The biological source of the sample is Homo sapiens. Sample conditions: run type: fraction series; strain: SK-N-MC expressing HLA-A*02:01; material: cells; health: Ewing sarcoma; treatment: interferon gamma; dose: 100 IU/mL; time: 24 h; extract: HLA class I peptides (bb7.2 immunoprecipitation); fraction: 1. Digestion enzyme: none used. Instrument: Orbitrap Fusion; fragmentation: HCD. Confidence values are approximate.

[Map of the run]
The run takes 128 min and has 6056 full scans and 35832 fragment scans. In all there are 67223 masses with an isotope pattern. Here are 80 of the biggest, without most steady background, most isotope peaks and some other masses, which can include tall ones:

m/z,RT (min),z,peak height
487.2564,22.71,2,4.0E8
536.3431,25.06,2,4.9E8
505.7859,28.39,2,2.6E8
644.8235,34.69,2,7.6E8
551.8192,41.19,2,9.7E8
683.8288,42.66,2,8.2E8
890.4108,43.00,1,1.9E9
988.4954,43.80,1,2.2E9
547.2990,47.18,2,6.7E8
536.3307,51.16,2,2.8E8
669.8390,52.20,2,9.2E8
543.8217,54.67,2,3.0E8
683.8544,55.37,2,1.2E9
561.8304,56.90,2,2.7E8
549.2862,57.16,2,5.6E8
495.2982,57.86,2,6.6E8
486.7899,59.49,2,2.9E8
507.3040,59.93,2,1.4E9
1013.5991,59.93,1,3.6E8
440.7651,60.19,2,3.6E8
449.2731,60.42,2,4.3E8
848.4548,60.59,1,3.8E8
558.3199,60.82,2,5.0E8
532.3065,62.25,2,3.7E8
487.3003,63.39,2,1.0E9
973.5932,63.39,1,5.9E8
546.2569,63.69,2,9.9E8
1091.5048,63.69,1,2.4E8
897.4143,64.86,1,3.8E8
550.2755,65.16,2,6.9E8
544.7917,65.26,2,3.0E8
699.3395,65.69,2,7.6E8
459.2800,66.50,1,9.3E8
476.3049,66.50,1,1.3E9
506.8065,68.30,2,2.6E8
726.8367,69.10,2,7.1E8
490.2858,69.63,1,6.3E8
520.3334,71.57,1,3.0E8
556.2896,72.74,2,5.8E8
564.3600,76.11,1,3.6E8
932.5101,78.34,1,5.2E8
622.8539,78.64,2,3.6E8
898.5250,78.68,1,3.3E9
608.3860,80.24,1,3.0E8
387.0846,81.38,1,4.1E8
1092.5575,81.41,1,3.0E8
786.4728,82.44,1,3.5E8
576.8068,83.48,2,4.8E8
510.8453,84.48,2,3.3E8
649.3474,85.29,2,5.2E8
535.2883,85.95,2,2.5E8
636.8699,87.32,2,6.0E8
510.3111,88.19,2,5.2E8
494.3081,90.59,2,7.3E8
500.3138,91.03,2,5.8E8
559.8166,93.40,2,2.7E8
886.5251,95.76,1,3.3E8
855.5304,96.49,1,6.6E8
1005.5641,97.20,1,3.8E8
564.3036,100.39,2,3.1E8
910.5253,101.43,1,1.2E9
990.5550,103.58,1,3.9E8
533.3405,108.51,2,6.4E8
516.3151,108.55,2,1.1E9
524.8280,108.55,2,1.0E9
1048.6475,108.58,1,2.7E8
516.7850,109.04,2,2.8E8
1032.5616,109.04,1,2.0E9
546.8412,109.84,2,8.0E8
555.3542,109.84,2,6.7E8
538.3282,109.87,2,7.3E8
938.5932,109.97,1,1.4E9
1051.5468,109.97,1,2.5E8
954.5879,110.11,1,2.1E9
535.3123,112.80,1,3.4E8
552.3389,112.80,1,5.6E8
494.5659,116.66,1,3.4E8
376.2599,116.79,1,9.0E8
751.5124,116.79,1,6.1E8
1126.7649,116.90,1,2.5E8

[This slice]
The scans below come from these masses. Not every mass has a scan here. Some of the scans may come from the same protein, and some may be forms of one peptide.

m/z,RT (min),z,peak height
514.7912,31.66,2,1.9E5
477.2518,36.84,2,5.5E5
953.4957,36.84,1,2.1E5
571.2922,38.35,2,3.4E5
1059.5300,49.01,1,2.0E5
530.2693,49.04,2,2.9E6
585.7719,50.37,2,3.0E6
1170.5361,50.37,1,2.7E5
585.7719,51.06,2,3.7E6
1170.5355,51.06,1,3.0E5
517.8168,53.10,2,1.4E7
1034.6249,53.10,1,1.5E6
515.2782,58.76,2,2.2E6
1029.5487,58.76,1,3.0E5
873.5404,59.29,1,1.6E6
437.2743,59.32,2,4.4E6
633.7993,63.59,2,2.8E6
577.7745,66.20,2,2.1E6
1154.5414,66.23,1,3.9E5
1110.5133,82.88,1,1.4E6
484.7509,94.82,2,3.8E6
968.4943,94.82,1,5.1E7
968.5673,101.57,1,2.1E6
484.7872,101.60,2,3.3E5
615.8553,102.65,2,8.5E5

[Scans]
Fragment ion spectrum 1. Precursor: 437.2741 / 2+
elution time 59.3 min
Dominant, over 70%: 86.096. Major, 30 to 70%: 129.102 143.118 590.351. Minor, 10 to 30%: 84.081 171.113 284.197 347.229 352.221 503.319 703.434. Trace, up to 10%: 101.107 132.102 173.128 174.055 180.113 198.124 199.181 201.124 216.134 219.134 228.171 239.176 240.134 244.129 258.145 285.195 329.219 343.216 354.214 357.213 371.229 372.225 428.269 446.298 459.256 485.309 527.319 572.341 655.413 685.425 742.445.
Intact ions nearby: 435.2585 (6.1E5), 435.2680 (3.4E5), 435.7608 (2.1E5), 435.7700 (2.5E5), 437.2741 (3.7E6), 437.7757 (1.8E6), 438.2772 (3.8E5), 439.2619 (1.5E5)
Proposed sequence: GLISGVKSL
How sure: secure
What each peak is:
132.102,y1
219.134,y2
347.229,y3
446.298,y4
503.319,y5
590.351,y6
703.434,y7
352.221,y7^2
171.113,b2
284.197,b3
371.229,b4
527.319,b6
655.413,b7
742.445,b8
201.124,y2-H2O
329.219,y3-H2O
485.309,y5-H2O
572.341,y6-H2O
685.425,y7-H2O
343.216,y7-H2O^2
143.118,a2
428.269,prec-H2O^2
198.124,KS-H2O internal
216.134,KS internal
228.171,VK internal
240.134,ISG-H2O internal
244.129,SGV internal
258.145,ISG internal
285.195,GVK internal
357.213,ISGV internal
372.225,SGVK internal
84.081,Imm-K-NH3
86.096,Imm-L/I
101.107,Imm-K

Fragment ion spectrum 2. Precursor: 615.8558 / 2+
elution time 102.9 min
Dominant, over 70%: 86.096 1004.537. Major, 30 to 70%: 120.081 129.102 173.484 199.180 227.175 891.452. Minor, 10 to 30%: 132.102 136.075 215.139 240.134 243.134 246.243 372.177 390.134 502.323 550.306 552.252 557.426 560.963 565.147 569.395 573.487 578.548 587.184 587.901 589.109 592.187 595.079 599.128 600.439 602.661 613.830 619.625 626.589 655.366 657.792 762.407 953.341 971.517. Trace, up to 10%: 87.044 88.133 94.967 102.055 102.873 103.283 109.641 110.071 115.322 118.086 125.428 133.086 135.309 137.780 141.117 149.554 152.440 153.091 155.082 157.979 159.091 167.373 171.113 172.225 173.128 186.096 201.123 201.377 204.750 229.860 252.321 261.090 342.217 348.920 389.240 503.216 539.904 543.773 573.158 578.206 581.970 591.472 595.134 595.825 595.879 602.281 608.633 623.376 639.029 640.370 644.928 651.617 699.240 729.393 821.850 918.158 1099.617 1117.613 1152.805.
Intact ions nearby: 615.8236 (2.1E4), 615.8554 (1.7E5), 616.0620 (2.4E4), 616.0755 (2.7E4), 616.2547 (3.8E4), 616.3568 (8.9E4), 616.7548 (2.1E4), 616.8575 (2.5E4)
Proposed sequence: ILIEEMIEKL
How sure: secure
What each peak is:
132.102,y1
389.240,y3
502.323,y4
762.407,y6
891.452,y7
1004.537,y8
1117.613,y9
227.175,b2
729.393,b6
971.517,b8
1099.617,b9
550.306,b9^2
199.180,a2
372.177,IEE internal
390.134,EEM internal
503.216,IEEM internal
86.096,Imm-L/I
102.055,Imm-E

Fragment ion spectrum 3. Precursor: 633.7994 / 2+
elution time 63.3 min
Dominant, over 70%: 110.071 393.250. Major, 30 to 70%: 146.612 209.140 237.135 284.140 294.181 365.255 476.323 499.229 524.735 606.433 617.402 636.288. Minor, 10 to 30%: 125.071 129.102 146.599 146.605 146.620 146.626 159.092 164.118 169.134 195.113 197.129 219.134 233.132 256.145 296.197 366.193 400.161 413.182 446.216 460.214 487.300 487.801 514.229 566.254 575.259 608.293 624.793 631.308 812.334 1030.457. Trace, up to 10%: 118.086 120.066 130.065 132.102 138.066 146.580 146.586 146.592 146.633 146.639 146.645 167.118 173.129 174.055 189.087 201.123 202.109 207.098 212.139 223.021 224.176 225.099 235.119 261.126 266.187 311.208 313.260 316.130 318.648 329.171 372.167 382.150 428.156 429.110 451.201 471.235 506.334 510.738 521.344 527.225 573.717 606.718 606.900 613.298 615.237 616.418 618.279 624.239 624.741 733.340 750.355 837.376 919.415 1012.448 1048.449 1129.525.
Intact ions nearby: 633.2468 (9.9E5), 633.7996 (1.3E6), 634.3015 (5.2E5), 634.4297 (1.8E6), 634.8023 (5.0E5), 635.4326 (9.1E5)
Proposed sequence: HVFDHPWETV
How sure: secure
What each peak is:
118.086,y1
219.134,y2
631.308,y5
1030.457,y8
1129.525,y9
237.135,b2
499.229,b4
636.288,b5
318.648,b5^2
733.340,b6
919.415,b7
460.214,b7^2
524.735,b8^2
575.259,b9^2
201.123,y2-H2O
613.298,y5-H2O
750.355,y6-H2O
1012.448,y8-H2O
366.193,b3-H2O
618.279,b5-H2O
566.254,b9-H2O^2
209.140,a2
471.235,a4
608.293,a5
624.793,prec-H2O^2
400.161,FDH internal
413.182,PWE internal
514.229,PWET internal
110.071,Imm-H
159.092,Imm-W

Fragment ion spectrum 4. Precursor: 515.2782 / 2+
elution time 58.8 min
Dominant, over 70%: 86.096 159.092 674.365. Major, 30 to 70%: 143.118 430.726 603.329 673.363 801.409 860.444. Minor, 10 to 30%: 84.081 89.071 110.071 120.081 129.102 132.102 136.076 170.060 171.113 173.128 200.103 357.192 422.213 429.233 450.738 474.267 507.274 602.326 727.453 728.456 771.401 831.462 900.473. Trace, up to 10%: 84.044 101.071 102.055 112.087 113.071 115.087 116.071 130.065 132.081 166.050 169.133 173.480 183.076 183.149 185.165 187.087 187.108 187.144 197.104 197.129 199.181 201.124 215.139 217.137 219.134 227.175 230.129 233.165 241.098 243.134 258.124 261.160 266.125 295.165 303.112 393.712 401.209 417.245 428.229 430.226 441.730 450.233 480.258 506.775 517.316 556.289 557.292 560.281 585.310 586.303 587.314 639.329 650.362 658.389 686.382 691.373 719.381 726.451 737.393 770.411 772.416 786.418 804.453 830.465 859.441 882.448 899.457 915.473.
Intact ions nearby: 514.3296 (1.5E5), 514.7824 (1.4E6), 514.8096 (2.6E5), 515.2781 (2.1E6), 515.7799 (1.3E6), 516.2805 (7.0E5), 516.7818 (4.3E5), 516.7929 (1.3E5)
Proposed sequence: GLWAQGREL
How sure: secure
What each peak is:
132.102,y1
417.245,y3
474.267,y4
602.326,y5
673.363,y6
859.441,y7
430.226,y7^2
171.113,b2
357.192,b3
428.229,b4
556.289,b5
243.134,y2-H2O
143.118,a2
84.044,Imm-E-H2O
86.096,Imm-L/I
101.071,Imm-Q
102.055,Imm-E
112.087,Imm-R-NH3
159.092,Imm-W

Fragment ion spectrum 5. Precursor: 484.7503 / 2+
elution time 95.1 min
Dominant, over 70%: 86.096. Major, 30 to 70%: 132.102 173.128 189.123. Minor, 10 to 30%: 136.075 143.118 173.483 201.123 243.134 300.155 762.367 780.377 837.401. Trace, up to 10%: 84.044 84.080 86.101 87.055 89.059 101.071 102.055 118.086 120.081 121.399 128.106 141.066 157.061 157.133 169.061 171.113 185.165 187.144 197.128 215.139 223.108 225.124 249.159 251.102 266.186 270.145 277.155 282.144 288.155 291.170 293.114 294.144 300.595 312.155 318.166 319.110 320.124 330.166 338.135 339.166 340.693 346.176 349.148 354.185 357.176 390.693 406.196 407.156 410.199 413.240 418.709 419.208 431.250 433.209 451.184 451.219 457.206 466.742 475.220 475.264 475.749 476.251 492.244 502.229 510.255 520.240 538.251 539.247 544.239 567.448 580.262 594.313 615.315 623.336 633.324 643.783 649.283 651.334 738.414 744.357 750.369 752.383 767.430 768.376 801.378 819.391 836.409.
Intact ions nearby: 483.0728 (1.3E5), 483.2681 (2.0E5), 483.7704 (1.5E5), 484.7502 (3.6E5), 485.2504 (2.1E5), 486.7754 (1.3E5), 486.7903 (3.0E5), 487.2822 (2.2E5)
Proposed sequence: SLSSYLEGL
How sure: secure
What each peak is:
132.102,y1
189.123,y2
318.166,y3
431.250,y4
594.313,y5
768.376,y7
201.123,b2
288.155,b3
538.251,b5
651.334,b6
780.377,b7
837.401,b8
171.113,y2-H2O
300.155,y3-H2O
413.240,y4-H2O
750.369,y7-H2O
270.145,b3-H2O
357.176,b4-H2O
520.240,b5-H2O
633.324,b6-H2O
762.367,b7-H2O
819.391,b8-H2O
173.128,a2
510.255,a5
623.336,a6
752.383,a7
475.749,prec-H2O^2
215.139,LE-CO internal
223.108,SY-CO internal
225.124,LE-H2O internal
243.134,LE internal
249.159,YL-CO internal
251.102,SY internal
277.155,YL internal
320.124,SSY-H2O internal
338.135,SSY internal
406.196,YLE internal
451.219,LSSY internal
84.044,Imm-E-H2O
86.096,Imm-L/I
102.055,Imm-E
136.075,Imm-Y
476.251,prec-H2O^2 M+1

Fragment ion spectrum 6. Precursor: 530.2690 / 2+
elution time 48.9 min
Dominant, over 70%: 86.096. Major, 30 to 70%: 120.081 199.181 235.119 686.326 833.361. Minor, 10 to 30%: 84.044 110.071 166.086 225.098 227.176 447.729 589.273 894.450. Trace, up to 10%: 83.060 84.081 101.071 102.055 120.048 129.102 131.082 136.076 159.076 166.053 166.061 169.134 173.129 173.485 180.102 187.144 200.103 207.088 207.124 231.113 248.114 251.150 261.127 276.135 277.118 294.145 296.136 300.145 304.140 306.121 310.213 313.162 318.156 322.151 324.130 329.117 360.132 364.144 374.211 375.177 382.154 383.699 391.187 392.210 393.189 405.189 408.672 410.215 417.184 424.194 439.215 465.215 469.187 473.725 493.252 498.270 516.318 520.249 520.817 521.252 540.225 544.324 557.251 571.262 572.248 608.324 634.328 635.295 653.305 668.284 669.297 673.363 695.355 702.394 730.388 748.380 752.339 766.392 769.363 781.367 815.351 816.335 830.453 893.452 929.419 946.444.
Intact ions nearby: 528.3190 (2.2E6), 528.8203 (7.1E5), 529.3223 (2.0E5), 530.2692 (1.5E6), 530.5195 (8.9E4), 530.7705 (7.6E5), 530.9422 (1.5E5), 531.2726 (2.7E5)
Proposed sequence: LLM(ox)PHSAQF
How sure: secure
What each peak is:
166.086,y1
294.145,y2
589.273,y5
686.326,y6
833.361,y7
417.184,y7^2
946.444,y8
473.725,y8^2
227.176,b2
374.211,b3
608.324,b5
695.355,b6
766.392,b7
383.699,b7^2
894.450,b8
447.729,b8^2
276.135,y2-H2O
277.118,y2-NH3
571.262,y5-H2O
572.248,y5-NH3
669.297,y6-NH3
769.363,y7-CH4SO
815.351,y7-H2O
816.335,y7-NH3
408.672,y7-NH3^2
929.419,y8-NH3
465.215,y8-NH3^2
310.213,b3-CH4SO
544.324,b5-CH4SO
702.394,b7-CH4SO
748.380,b7-H2O
830.453,b8-CH4SO
439.215,b8-NH3^2
199.181,a2
498.270,prec-CH4SO^2
131.082,SA-CO internal
159.076,SA internal
200.103,AQ internal
207.088,HS-H2O internal
207.124,PH-CO internal
225.098,HS internal
235.119,PH internal
261.127,LM(ox) internal
296.136,HSA internal
304.140,PHS-H2O internal
322.151,PHS internal
382.154,M(ox)PH internal
393.189,PHSA internal
424.194,HSAQ internal
469.187,M(ox)PHS internal
84.044,Imm-Q-NH3
86.096,Imm-L/I
101.071,Imm-Q
110.071,Imm-H
120.081,Imm-F

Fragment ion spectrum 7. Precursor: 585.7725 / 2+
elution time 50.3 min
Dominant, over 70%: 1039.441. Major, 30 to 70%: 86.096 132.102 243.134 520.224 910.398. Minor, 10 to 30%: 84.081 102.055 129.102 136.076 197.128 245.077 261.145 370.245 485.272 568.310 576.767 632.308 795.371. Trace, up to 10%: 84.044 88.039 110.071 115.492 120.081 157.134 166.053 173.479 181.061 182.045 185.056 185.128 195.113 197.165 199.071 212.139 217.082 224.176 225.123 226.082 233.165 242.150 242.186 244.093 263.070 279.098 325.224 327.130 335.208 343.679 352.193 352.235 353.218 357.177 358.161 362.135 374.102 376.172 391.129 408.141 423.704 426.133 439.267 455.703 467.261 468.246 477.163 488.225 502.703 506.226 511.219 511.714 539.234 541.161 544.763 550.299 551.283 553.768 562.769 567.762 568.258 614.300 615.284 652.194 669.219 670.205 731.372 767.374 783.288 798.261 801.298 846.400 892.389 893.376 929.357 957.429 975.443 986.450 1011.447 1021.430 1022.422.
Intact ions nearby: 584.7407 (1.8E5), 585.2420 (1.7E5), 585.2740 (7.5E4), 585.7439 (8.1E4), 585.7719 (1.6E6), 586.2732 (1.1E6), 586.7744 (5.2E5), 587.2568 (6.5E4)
Proposed sequence: KLQDM(ox)YDEL
How sure: secure
What each peak is:
132.102,y1
261.145,y2
376.172,y3
539.234,y4
801.298,y6
929.357,y7
242.186,b2
370.245,b3
485.272,b4
632.308,b5
795.371,b6
910.398,b7
455.703,b7^2
1039.441,b8
520.224,b8^2
243.134,y2-H2O
358.161,y3-H2O
783.288,y6-H2O
224.176,b2-H2O
352.235,b3-H2O
353.218,b3-NH3
467.261,b4-H2O
468.246,b4-NH3
568.310,b5-CH4SO
614.300,b5-H2O
615.284,b5-NH3
731.372,b6-CH4SO
846.400,b7-CH4SO
892.389,b7-H2O
893.376,b7-NH3
975.443,b8-CH4SO
1021.430,b8-H2O
1022.422,b8-NH3
511.219,b8-H2O^2
511.714,b8-NH3^2
767.374,a6
1011.447,a8
553.768,prec-CH4SO^2
576.767,prec-H2O^2
217.082,DE-CO internal
242.150,LQ internal
244.093,QD internal
245.077,DE internal
263.070,DM(ox) internal
279.098,YD internal
357.177,LQD internal
391.129,QDM(ox) internal
408.141,YDE internal
426.133,DM(ox)Y internal
541.161,DM(ox)YD internal
84.044,Imm-E-H2O
84.081,Imm-K-NH3
86.096,Imm-L/I
88.039,Imm-D
102.055,Imm-E
136.076,Imm-Y

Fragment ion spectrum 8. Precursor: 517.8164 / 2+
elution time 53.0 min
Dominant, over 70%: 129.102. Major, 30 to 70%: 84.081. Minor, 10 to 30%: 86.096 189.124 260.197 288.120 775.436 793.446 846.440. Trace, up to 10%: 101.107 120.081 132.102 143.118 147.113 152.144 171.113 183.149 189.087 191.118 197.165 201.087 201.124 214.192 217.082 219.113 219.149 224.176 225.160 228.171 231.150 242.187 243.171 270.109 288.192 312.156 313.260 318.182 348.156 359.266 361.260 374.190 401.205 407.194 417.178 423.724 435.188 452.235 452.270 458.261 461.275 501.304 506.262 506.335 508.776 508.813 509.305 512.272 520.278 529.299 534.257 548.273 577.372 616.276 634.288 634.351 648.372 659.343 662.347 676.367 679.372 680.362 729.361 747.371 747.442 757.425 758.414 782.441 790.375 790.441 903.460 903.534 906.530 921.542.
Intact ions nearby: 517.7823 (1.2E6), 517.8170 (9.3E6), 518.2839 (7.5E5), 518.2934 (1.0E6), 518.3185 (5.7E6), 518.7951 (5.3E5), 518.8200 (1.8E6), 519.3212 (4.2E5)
Proposed sequence: KISEAFVKI
How sure: secure
What each peak is:
132.102,y1
260.197,y2
359.266,y3
506.335,y4
577.372,y5
793.446,y7
906.530,y8
242.187,b2
458.261,b4
529.299,b5
676.367,b6
775.436,b7
903.534,b8
452.270,b8^2
243.171,y2-NH3
224.176,b2-H2O
225.160,b2-NH3
512.272,b5-NH3
659.343,b6-NH3
757.425,b7-H2O
758.414,b7-NH3
101.107,a1
214.192,a2
501.304,a5
648.372,a6
747.442,a7
508.813,prec-H2O^2
509.305,prec-NH3^2
270.109,SEA-H2O internal
288.120,SEA internal
318.182,AFV internal
348.156,EAF internal
401.205,ISEA internal
435.188,SEAF internal
84.081,Imm-K-NH3
86.096,Imm-L/I
120.081,Imm-F
Likely co-fragmented peptide: KM(ox)QETLVGL, 2+, precursor 517.78. Ions: y2 189.124, y3 288.192, b5 634.288, b6 747.371, b7 846.440, b8 903.460

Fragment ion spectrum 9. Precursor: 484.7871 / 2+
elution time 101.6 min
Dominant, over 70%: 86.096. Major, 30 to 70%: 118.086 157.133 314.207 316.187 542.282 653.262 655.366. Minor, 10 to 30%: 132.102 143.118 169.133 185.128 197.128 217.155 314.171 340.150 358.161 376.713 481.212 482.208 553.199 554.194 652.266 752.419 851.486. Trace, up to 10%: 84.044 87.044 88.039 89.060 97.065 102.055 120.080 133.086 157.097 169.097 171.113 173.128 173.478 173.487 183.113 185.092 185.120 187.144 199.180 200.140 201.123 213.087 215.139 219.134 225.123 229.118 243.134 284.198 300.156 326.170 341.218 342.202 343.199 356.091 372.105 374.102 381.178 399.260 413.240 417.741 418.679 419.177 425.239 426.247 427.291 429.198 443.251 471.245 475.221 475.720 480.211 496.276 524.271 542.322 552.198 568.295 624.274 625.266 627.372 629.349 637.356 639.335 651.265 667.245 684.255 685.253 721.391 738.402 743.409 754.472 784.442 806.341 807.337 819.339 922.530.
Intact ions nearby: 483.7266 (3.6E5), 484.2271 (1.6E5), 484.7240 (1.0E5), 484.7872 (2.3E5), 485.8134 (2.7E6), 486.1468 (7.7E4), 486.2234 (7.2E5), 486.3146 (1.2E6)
Proposed sequence: AIEIDIPVV
How sure: secure
What each peak is:
118.086,y1
217.155,y2
314.207,y3
427.291,y4
542.322,y5
784.442,y7
185.128,b2
314.171,b3
542.282,b5
655.366,b6
752.419,b7
851.486,b8
524.271,b5-H2O
637.356,b6-H2O
157.133,a2
627.372,a6
169.133,PV-CO internal
197.128,PV internal
201.123,ID-CO internal
215.139,IE-CO internal
225.123,IE-H2O internal
229.118,ID internal
243.134,IE internal
326.170,DIP internal
340.150,EID-H2O internal
342.202,IDI internal
358.161,EID internal
425.239,DIPV internal
471.245,IEID internal
84.044,Imm-E-H2O
86.096,Imm-L/I
88.039,Imm-D
102.055,Imm-E

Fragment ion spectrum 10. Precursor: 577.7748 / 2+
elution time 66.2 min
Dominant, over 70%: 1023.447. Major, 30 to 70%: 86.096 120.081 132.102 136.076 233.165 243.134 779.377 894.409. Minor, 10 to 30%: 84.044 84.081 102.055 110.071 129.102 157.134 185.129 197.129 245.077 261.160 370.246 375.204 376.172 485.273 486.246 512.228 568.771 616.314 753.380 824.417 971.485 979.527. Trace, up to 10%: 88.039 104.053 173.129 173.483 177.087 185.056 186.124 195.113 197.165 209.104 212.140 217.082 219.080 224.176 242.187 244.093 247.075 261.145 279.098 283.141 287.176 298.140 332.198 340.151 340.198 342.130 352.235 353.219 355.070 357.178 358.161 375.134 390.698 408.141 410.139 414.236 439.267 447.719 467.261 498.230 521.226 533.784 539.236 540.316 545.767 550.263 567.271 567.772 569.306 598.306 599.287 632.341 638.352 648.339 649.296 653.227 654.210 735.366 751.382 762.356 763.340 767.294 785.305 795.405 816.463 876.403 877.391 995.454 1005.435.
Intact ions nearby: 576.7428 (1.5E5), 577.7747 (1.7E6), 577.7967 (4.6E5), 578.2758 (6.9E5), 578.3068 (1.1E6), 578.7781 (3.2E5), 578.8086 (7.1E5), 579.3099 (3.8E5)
Against scan 7, this peptide measures about 16.00 Da lighter. The peaks in common include scan 7's b2, b3, b4, y1, y2, y3 and y4. Moved by the same mass, divided by the ion's charge: scan 7's b5 to 616.314, b6 to 779.377, b7 to 894.409, b8 to 1023.447, b8^2 to 512.228.
Proposed sequence: KLQDMYDEL
How sure: secure
What each peak is:
132.102,y1
261.145,y2
376.172,y3
539.236,y4
785.305,y6
242.187,b2
370.246,b3
485.273,b4
616.314,b5
779.377,b6
894.409,b7
1023.447,b8
512.228,b8^2
243.134,y2-H2O
358.161,y3-H2O
521.226,y4-H2O
767.294,y6-H2O
224.176,b2-H2O
352.235,b3-H2O
353.219,b3-NH3
467.261,b4-H2O
598.306,b5-H2O
599.287,b5-NH3
762.356,b6-NH3
1005.435,b8-H2O
751.382,a6
995.454,a8
568.771,prec-H2O^2
217.082,DE-CO internal
219.080,DM-CO internal
244.093,QD internal
245.077,DE internal
247.075,DM internal
279.098,YD internal
357.178,LQD internal
375.134,QDM internal
408.141,YDE internal
410.139,DMY internal
84.044,Imm-E-H2O
84.081,Imm-K-NH3
86.096,Imm-L/I
88.039,Imm-D
102.055,Imm-E
104.053,Imm-M
136.076,Imm-Y
Likely co-fragmented peptide: ALFADGKLYSA, 2+, precursor 578.31. Ions: y2 177.087, b2 185.129, b3 332.198, y3 340.151, y6 638.352, y7 753.380, b8 816.463, y8 824.417, y9 971.485, b9 979.527

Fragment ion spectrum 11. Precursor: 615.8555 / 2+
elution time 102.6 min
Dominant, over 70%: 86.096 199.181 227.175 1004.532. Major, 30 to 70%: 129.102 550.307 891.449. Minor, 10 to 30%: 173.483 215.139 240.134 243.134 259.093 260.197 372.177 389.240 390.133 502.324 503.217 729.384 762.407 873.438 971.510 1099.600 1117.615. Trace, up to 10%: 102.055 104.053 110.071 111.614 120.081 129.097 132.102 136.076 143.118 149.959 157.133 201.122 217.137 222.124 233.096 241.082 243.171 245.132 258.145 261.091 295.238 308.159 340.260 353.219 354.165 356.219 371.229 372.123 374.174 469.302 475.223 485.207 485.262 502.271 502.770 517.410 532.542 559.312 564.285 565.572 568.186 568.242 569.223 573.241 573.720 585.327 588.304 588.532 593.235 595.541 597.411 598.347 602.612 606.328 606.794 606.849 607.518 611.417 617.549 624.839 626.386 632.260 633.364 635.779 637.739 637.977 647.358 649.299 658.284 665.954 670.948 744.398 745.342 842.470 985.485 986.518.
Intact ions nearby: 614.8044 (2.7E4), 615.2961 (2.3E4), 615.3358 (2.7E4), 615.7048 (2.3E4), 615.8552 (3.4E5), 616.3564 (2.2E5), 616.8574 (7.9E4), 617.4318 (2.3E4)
Same precursor as scan 2 and at about the same time. Shared peaks include scan 2's b9^2, y1, y3, y4, y6, y7, y8 and y9.
Proposed sequence: ILIEEMIEKL
How sure: secure
What each peak is:
132.102,y1
260.197,y2
389.240,y3
502.324,y4
633.364,y5
762.407,y6
891.449,y7
1004.532,y8
502.770,y8^2
1117.615,y9
559.312,y9^2
227.175,b2
340.260,b3
469.302,b4
598.347,b5
729.384,b6
842.470,b7
971.510,b8
1099.600,b9
550.307,b9^2
243.171,y2-NH3
371.229,y3-H2O
744.398,y6-H2O
873.438,y7-H2O
986.518,y8-H2O
199.181,a2
606.849,prec-H2O^2
215.139,IE-CO internal
217.137,MI-CO internal
233.096,EM-CO internal
240.134,EK-H2O internal
241.082,EE-H2O internal
243.134,IE internal
245.132,MI internal
258.145,EK internal
259.093,EE internal
261.091,EM internal
354.165,IEE-H2O internal
356.219,LIE internal
372.123,EEM-H2O internal
372.177,IEE internal
374.174,EMI internal
390.133,EEM internal
485.262,LIEE internal
502.271,MIEK internal
503.217,IEEM internal
86.096,Imm-L/I
102.055,Imm-E
104.053,Imm-M

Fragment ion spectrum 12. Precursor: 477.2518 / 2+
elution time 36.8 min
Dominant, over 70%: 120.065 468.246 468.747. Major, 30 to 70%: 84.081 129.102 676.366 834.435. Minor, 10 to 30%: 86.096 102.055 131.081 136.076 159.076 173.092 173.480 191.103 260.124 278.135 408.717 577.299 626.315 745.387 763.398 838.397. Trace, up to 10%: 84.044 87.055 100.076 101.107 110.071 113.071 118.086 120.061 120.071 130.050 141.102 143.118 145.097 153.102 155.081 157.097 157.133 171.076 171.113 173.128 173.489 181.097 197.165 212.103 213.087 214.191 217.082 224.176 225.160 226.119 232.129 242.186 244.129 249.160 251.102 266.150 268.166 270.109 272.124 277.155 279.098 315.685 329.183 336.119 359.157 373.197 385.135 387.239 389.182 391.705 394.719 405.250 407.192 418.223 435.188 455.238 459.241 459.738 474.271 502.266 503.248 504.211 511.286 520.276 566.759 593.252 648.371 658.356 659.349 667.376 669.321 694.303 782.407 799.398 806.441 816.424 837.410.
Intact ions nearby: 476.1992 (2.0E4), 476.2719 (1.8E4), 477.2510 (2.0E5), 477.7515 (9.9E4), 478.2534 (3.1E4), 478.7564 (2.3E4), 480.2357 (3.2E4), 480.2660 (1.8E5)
Proposed sequence: KLYDGVSAT
How sure: secure
What each peak is:
120.065,y1
191.103,y2
278.135,y3
242.186,b2
405.250,b3
520.276,b4
577.299,b5
676.366,b6
763.398,b7
834.435,b8
102.055,y1-H2O
173.092,y2-H2O
260.124,y3-H2O
694.303,y7-H2O
224.176,b2-H2O
225.160,b2-NH3
387.239,b3-H2O
502.266,b4-H2O
503.248,b4-NH3
658.356,b6-H2O
745.387,b7-H2O
373.197,b7-H2O^2
816.424,b8-H2O
408.717,b8-H2O^2
101.107,a1
214.191,a2
648.371,a6
806.441,a8
468.246,prec-H2O^2
129.102,GV-CO internal
131.081,SA-CO internal
157.097,GV internal
159.076,SA internal
226.119,GVS-H2O internal
244.129,GVS internal
249.160,LY-CO internal
251.102,YD-CO internal
272.124,DGV internal
277.155,LY internal
279.098,YD internal
336.119,YDG internal
359.157,DGVS internal
435.188,YDGV internal
84.081,Imm-K-NH3
86.096,Imm-L/I
136.076,Imm-Y
468.747,prec-H2O^2 M+1
Likely co-fragmented peptide: KLGPDDPNV, 2+, precursor 477.75. Ions: y1 118.086, y2 232.129, y3 329.183, b5 511.286, b6 626.315, b8 837.410

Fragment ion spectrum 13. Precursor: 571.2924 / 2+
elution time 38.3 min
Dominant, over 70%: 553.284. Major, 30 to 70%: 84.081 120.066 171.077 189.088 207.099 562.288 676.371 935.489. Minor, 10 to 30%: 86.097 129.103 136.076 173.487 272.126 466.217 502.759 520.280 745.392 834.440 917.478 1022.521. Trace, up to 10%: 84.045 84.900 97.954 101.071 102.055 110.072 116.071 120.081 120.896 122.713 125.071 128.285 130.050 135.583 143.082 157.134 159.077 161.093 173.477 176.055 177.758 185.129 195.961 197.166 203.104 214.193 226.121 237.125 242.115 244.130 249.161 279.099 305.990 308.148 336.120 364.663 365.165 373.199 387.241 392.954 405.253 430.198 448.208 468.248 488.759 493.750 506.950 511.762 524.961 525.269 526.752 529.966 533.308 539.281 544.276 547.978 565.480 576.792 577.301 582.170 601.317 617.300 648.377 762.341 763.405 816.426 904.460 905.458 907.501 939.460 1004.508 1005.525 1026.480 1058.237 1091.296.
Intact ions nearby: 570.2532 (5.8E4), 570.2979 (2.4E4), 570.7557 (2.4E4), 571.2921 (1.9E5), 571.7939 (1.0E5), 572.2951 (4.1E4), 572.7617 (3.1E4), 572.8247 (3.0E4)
Against scan 12, the neutral mass is about 188.08 Da heavier. Recurring here: that scan's b3, b4, b5, b6, b7, b8 and y1. Shifted by that mass: that scan's y3 to 466.217 (y5 here).
Proposed sequence: KLYDGVSATST
How sure: secure
What each peak is:
120.066,y1
207.099,y2
308.148,y3
466.217,y5
405.253,b3
520.280,b4
577.301,b5
676.371,b6
763.405,b7
834.440,b8
935.489,b9
468.248,b9^2
1022.521,b10
511.762,b10^2
102.055,y1-H2O
189.088,y2-H2O
448.208,y5-H2O
387.241,b3-H2O
745.392,b7-H2O
373.199,b7-H2O^2
816.426,b8-H2O
917.478,b9-H2O
1004.508,b10-H2O
502.759,b10-H2O^2
214.193,a2
648.377,a6
562.288,prec-H2O^2
159.077,SA internal
226.121,GVS-H2O internal
244.130,GVS internal
272.126,DGV internal
279.099,YD internal
336.120,YDG internal
84.081,Imm-K-NH3
86.097,Imm-L/I
136.076,Imm-Y

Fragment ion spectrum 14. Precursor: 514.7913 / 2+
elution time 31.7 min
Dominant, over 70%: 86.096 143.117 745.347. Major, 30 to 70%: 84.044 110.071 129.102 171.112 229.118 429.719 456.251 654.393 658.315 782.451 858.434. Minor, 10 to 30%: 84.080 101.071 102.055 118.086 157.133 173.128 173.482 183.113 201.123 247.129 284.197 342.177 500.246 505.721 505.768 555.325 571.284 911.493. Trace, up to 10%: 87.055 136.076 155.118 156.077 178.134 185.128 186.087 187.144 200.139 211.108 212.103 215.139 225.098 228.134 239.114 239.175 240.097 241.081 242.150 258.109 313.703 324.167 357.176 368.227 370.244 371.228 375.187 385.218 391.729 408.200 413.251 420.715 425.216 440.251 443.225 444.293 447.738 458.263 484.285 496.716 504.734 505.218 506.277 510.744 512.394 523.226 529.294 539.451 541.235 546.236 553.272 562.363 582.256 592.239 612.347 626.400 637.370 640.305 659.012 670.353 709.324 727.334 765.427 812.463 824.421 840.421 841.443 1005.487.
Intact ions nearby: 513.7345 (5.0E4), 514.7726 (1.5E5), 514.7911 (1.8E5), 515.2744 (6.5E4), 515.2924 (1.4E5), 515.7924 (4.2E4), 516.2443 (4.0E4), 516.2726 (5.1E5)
Proposed sequence: GLAKGQVQEV
How sure: secure
What each peak is:
118.086,y1
247.129,y2
375.187,y3
171.112,b2
242.150,b3
370.244,b4
555.325,b6
654.393,b7
782.451,b8
391.729,b8^2
911.493,b9
456.251,b9^2
229.118,y2-H2O
357.176,y3-H2O
841.443,y8-NH3
637.370,b7-NH3
765.427,b8-NH3
447.738,b9-NH3^2
143.117,a2
626.400,a7
506.277,prec-NH3^2
157.133,LA-CO internal
185.128,LA internal
186.087,GQ internal
200.139,AK internal
228.134,QV internal
240.097,QE-H2O internal
258.109,QE internal
385.218,AKGQ internal
413.251,KGQV internal
84.044,Imm-E-H2O
84.080,Imm-K-NH3
86.096,Imm-L/I
101.071,Imm-Q
102.055,Imm-E

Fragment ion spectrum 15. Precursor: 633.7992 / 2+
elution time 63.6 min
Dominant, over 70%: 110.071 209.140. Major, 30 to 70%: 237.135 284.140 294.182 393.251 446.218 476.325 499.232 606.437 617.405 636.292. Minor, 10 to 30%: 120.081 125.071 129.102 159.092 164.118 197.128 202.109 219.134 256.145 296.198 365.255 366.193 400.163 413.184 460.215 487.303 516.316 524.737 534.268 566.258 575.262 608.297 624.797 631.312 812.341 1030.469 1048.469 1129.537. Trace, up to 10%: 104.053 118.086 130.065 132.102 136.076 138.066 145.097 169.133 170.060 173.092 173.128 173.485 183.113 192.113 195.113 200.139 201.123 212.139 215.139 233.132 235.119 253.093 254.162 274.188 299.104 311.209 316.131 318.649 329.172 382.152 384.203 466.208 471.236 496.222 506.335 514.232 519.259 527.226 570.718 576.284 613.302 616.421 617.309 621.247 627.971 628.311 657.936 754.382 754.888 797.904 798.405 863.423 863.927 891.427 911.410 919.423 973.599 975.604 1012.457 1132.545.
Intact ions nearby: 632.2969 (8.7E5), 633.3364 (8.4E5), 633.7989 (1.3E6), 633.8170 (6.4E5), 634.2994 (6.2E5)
The same precursor as scan 3 and at about the same time. Shared peaks include scan 3's b7^2, b8^2, b9^2, y1, y2, y5, y8 and y9.
Proposed sequence: HVFDHPWETV
How sure: secure
What each peak is:
118.086,y1
219.134,y2
631.312,y5
1030.469,y8
1129.537,y9
237.135,b2
384.203,b3
499.232,b4
636.292,b5
318.649,b5^2
919.423,b7
460.215,b7^2
1048.469,b8
524.737,b8^2
575.262,b9^2
201.123,y2-H2O
613.302,y5-H2O
1012.457,y8-H2O
366.193,b3-H2O
566.258,b9-H2O^2
209.140,a2
471.236,a4
608.297,a5
891.427,a7
624.797,prec-H2O^2
235.119,HP internal
253.093,DH internal
256.145,PW-CO internal
284.140,PW internal
316.131,WE internal
400.163,FDH internal
413.184,PWE internal
514.232,PWET internal
110.071,Imm-H
120.081,Imm-F
159.092,Imm-W

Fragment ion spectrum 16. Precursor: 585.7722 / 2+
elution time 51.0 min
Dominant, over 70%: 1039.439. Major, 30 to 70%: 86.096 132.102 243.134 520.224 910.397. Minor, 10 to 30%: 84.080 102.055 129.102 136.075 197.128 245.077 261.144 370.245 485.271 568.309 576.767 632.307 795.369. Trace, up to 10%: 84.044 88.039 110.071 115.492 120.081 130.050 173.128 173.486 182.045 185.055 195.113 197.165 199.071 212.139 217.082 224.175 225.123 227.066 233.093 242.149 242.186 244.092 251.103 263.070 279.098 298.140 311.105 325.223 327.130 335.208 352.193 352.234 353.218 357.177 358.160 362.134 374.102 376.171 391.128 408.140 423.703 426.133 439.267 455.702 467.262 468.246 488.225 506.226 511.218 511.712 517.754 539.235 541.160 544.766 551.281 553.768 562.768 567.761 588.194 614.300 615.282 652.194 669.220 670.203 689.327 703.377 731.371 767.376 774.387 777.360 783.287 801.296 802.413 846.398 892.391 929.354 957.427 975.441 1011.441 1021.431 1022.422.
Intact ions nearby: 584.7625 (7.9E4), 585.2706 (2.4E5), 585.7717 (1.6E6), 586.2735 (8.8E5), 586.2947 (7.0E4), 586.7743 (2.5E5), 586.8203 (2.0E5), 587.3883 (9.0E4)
Same precursor as scan 7. Shared peaks include scan 7's b8, b8^2, y1, y2, y3, y4, y6 and y7.
Proposed sequence: KLQDM(ox)YDEL
How sure: secure
What each peak is:
132.102,y1
261.144,y2
376.171,y3
539.235,y4
801.296,y6
929.354,y7
242.186,b2
370.245,b3
485.271,b4
632.307,b5
795.369,b6
910.397,b7
455.702,b7^2
1039.439,b8
520.224,b8^2
243.134,y2-H2O
358.160,y3-H2O
783.287,y6-H2O
224.175,b2-H2O
352.234,b3-H2O
353.218,b3-NH3
467.262,b4-H2O
468.246,b4-NH3
568.309,b5-CH4SO
614.300,b5-H2O
615.282,b5-NH3
731.371,b6-CH4SO
777.360,b6-H2O
846.398,b7-CH4SO
892.391,b7-H2O
975.441,b8-CH4SO
1021.431,b8-H2O
1022.422,b8-NH3
511.218,b8-H2O^2
511.712,b8-NH3^2
767.376,a6
1011.441,a8
553.768,prec-CH4SO^2
576.767,prec-H2O^2
217.082,DE-CO internal
227.066,DE-H2O internal
242.149,LQ internal
244.092,QD internal
245.077,DE internal
251.103,YD-CO internal
263.070,DM(ox) internal
279.098,YD internal
311.105,M(ox)Y internal
357.177,LQD internal
391.128,QDM(ox) internal
408.140,YDE internal
426.133,DM(ox)Y internal
541.160,DM(ox)YD internal
84.044,Imm-E-H2O
84.080,Imm-K-NH3
86.096,Imm-L/I
88.039,Imm-D
102.055,Imm-E
136.075,Imm-Y

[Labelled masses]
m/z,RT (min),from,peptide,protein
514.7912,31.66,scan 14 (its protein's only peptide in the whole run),GLAKGQVQEV,PFKL (rests on one peptide)
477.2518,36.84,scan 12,KLYDGVSAT,SYNE1
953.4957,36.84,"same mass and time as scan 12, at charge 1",KLYDGVSAT,SYNE1
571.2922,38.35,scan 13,KLYDGVSATST,SYNE1
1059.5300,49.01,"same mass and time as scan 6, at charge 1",LLM(ox)PHSAQF,BTN3A1
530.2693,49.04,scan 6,LLM(ox)PHSAQF,BTN3A1
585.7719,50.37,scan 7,KLQDM(ox)YDEL,SYNE1
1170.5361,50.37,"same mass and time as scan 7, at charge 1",KLQDM(ox)YDEL,SYNE1
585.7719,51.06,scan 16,KLQDM(ox)YDEL,SYNE1
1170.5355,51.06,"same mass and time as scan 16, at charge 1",KLQDM(ox)YDEL,SYNE1
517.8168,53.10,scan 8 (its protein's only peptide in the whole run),KISEAFVKI,DTX3L (rests on one peptide)
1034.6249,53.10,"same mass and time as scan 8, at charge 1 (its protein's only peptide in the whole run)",KISEAFVKI,DTX3L (rests on one peptide)
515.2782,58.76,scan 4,GLWAQGREL,SYNE1
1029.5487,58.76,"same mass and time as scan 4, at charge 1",GLWAQGREL,SYNE1
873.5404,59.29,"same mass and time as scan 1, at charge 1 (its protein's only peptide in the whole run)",GLISGVKSL,SWT1 (rests on one peptide)
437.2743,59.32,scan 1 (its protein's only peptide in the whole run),GLISGVKSL,SWT1 (rests on one peptide)
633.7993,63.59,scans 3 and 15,HVFDHPWETV,PRELID3B
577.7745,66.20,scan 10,KLQDMYDEL,SYNE1
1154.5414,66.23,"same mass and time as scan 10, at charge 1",KLQDMYDEL,SYNE1
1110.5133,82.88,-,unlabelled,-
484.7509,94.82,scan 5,SLSSYLEGL,PRELID3B
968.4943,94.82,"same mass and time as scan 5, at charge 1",SLSSYLEGL,PRELID3B
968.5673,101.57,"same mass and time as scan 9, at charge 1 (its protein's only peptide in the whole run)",AIEIDIPVV,CLDN12 (rests on one peptide)
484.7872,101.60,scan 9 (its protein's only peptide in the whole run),AIEIDIPVV,CLDN12 (rests on one peptide)
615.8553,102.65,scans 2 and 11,ILIEEMIEKL,SYNE1

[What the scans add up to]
- Scans 2, 4, 7, 10, 11, 12, 13 and 16: 5 peptides of Nesprin-1 (SYNE1, Q8NF91). These scans cover residues 4512-4520, 6382-6392, 6562-6570 and 7809-7818 of its 8797 residues.
- Scans 3, 5 and 15: 2 peptides of PRELI domain containing protein 3B (PRELID3B, Q9Y3B1). These scans cover residues 8-17 and 136-144 of its 194 residues.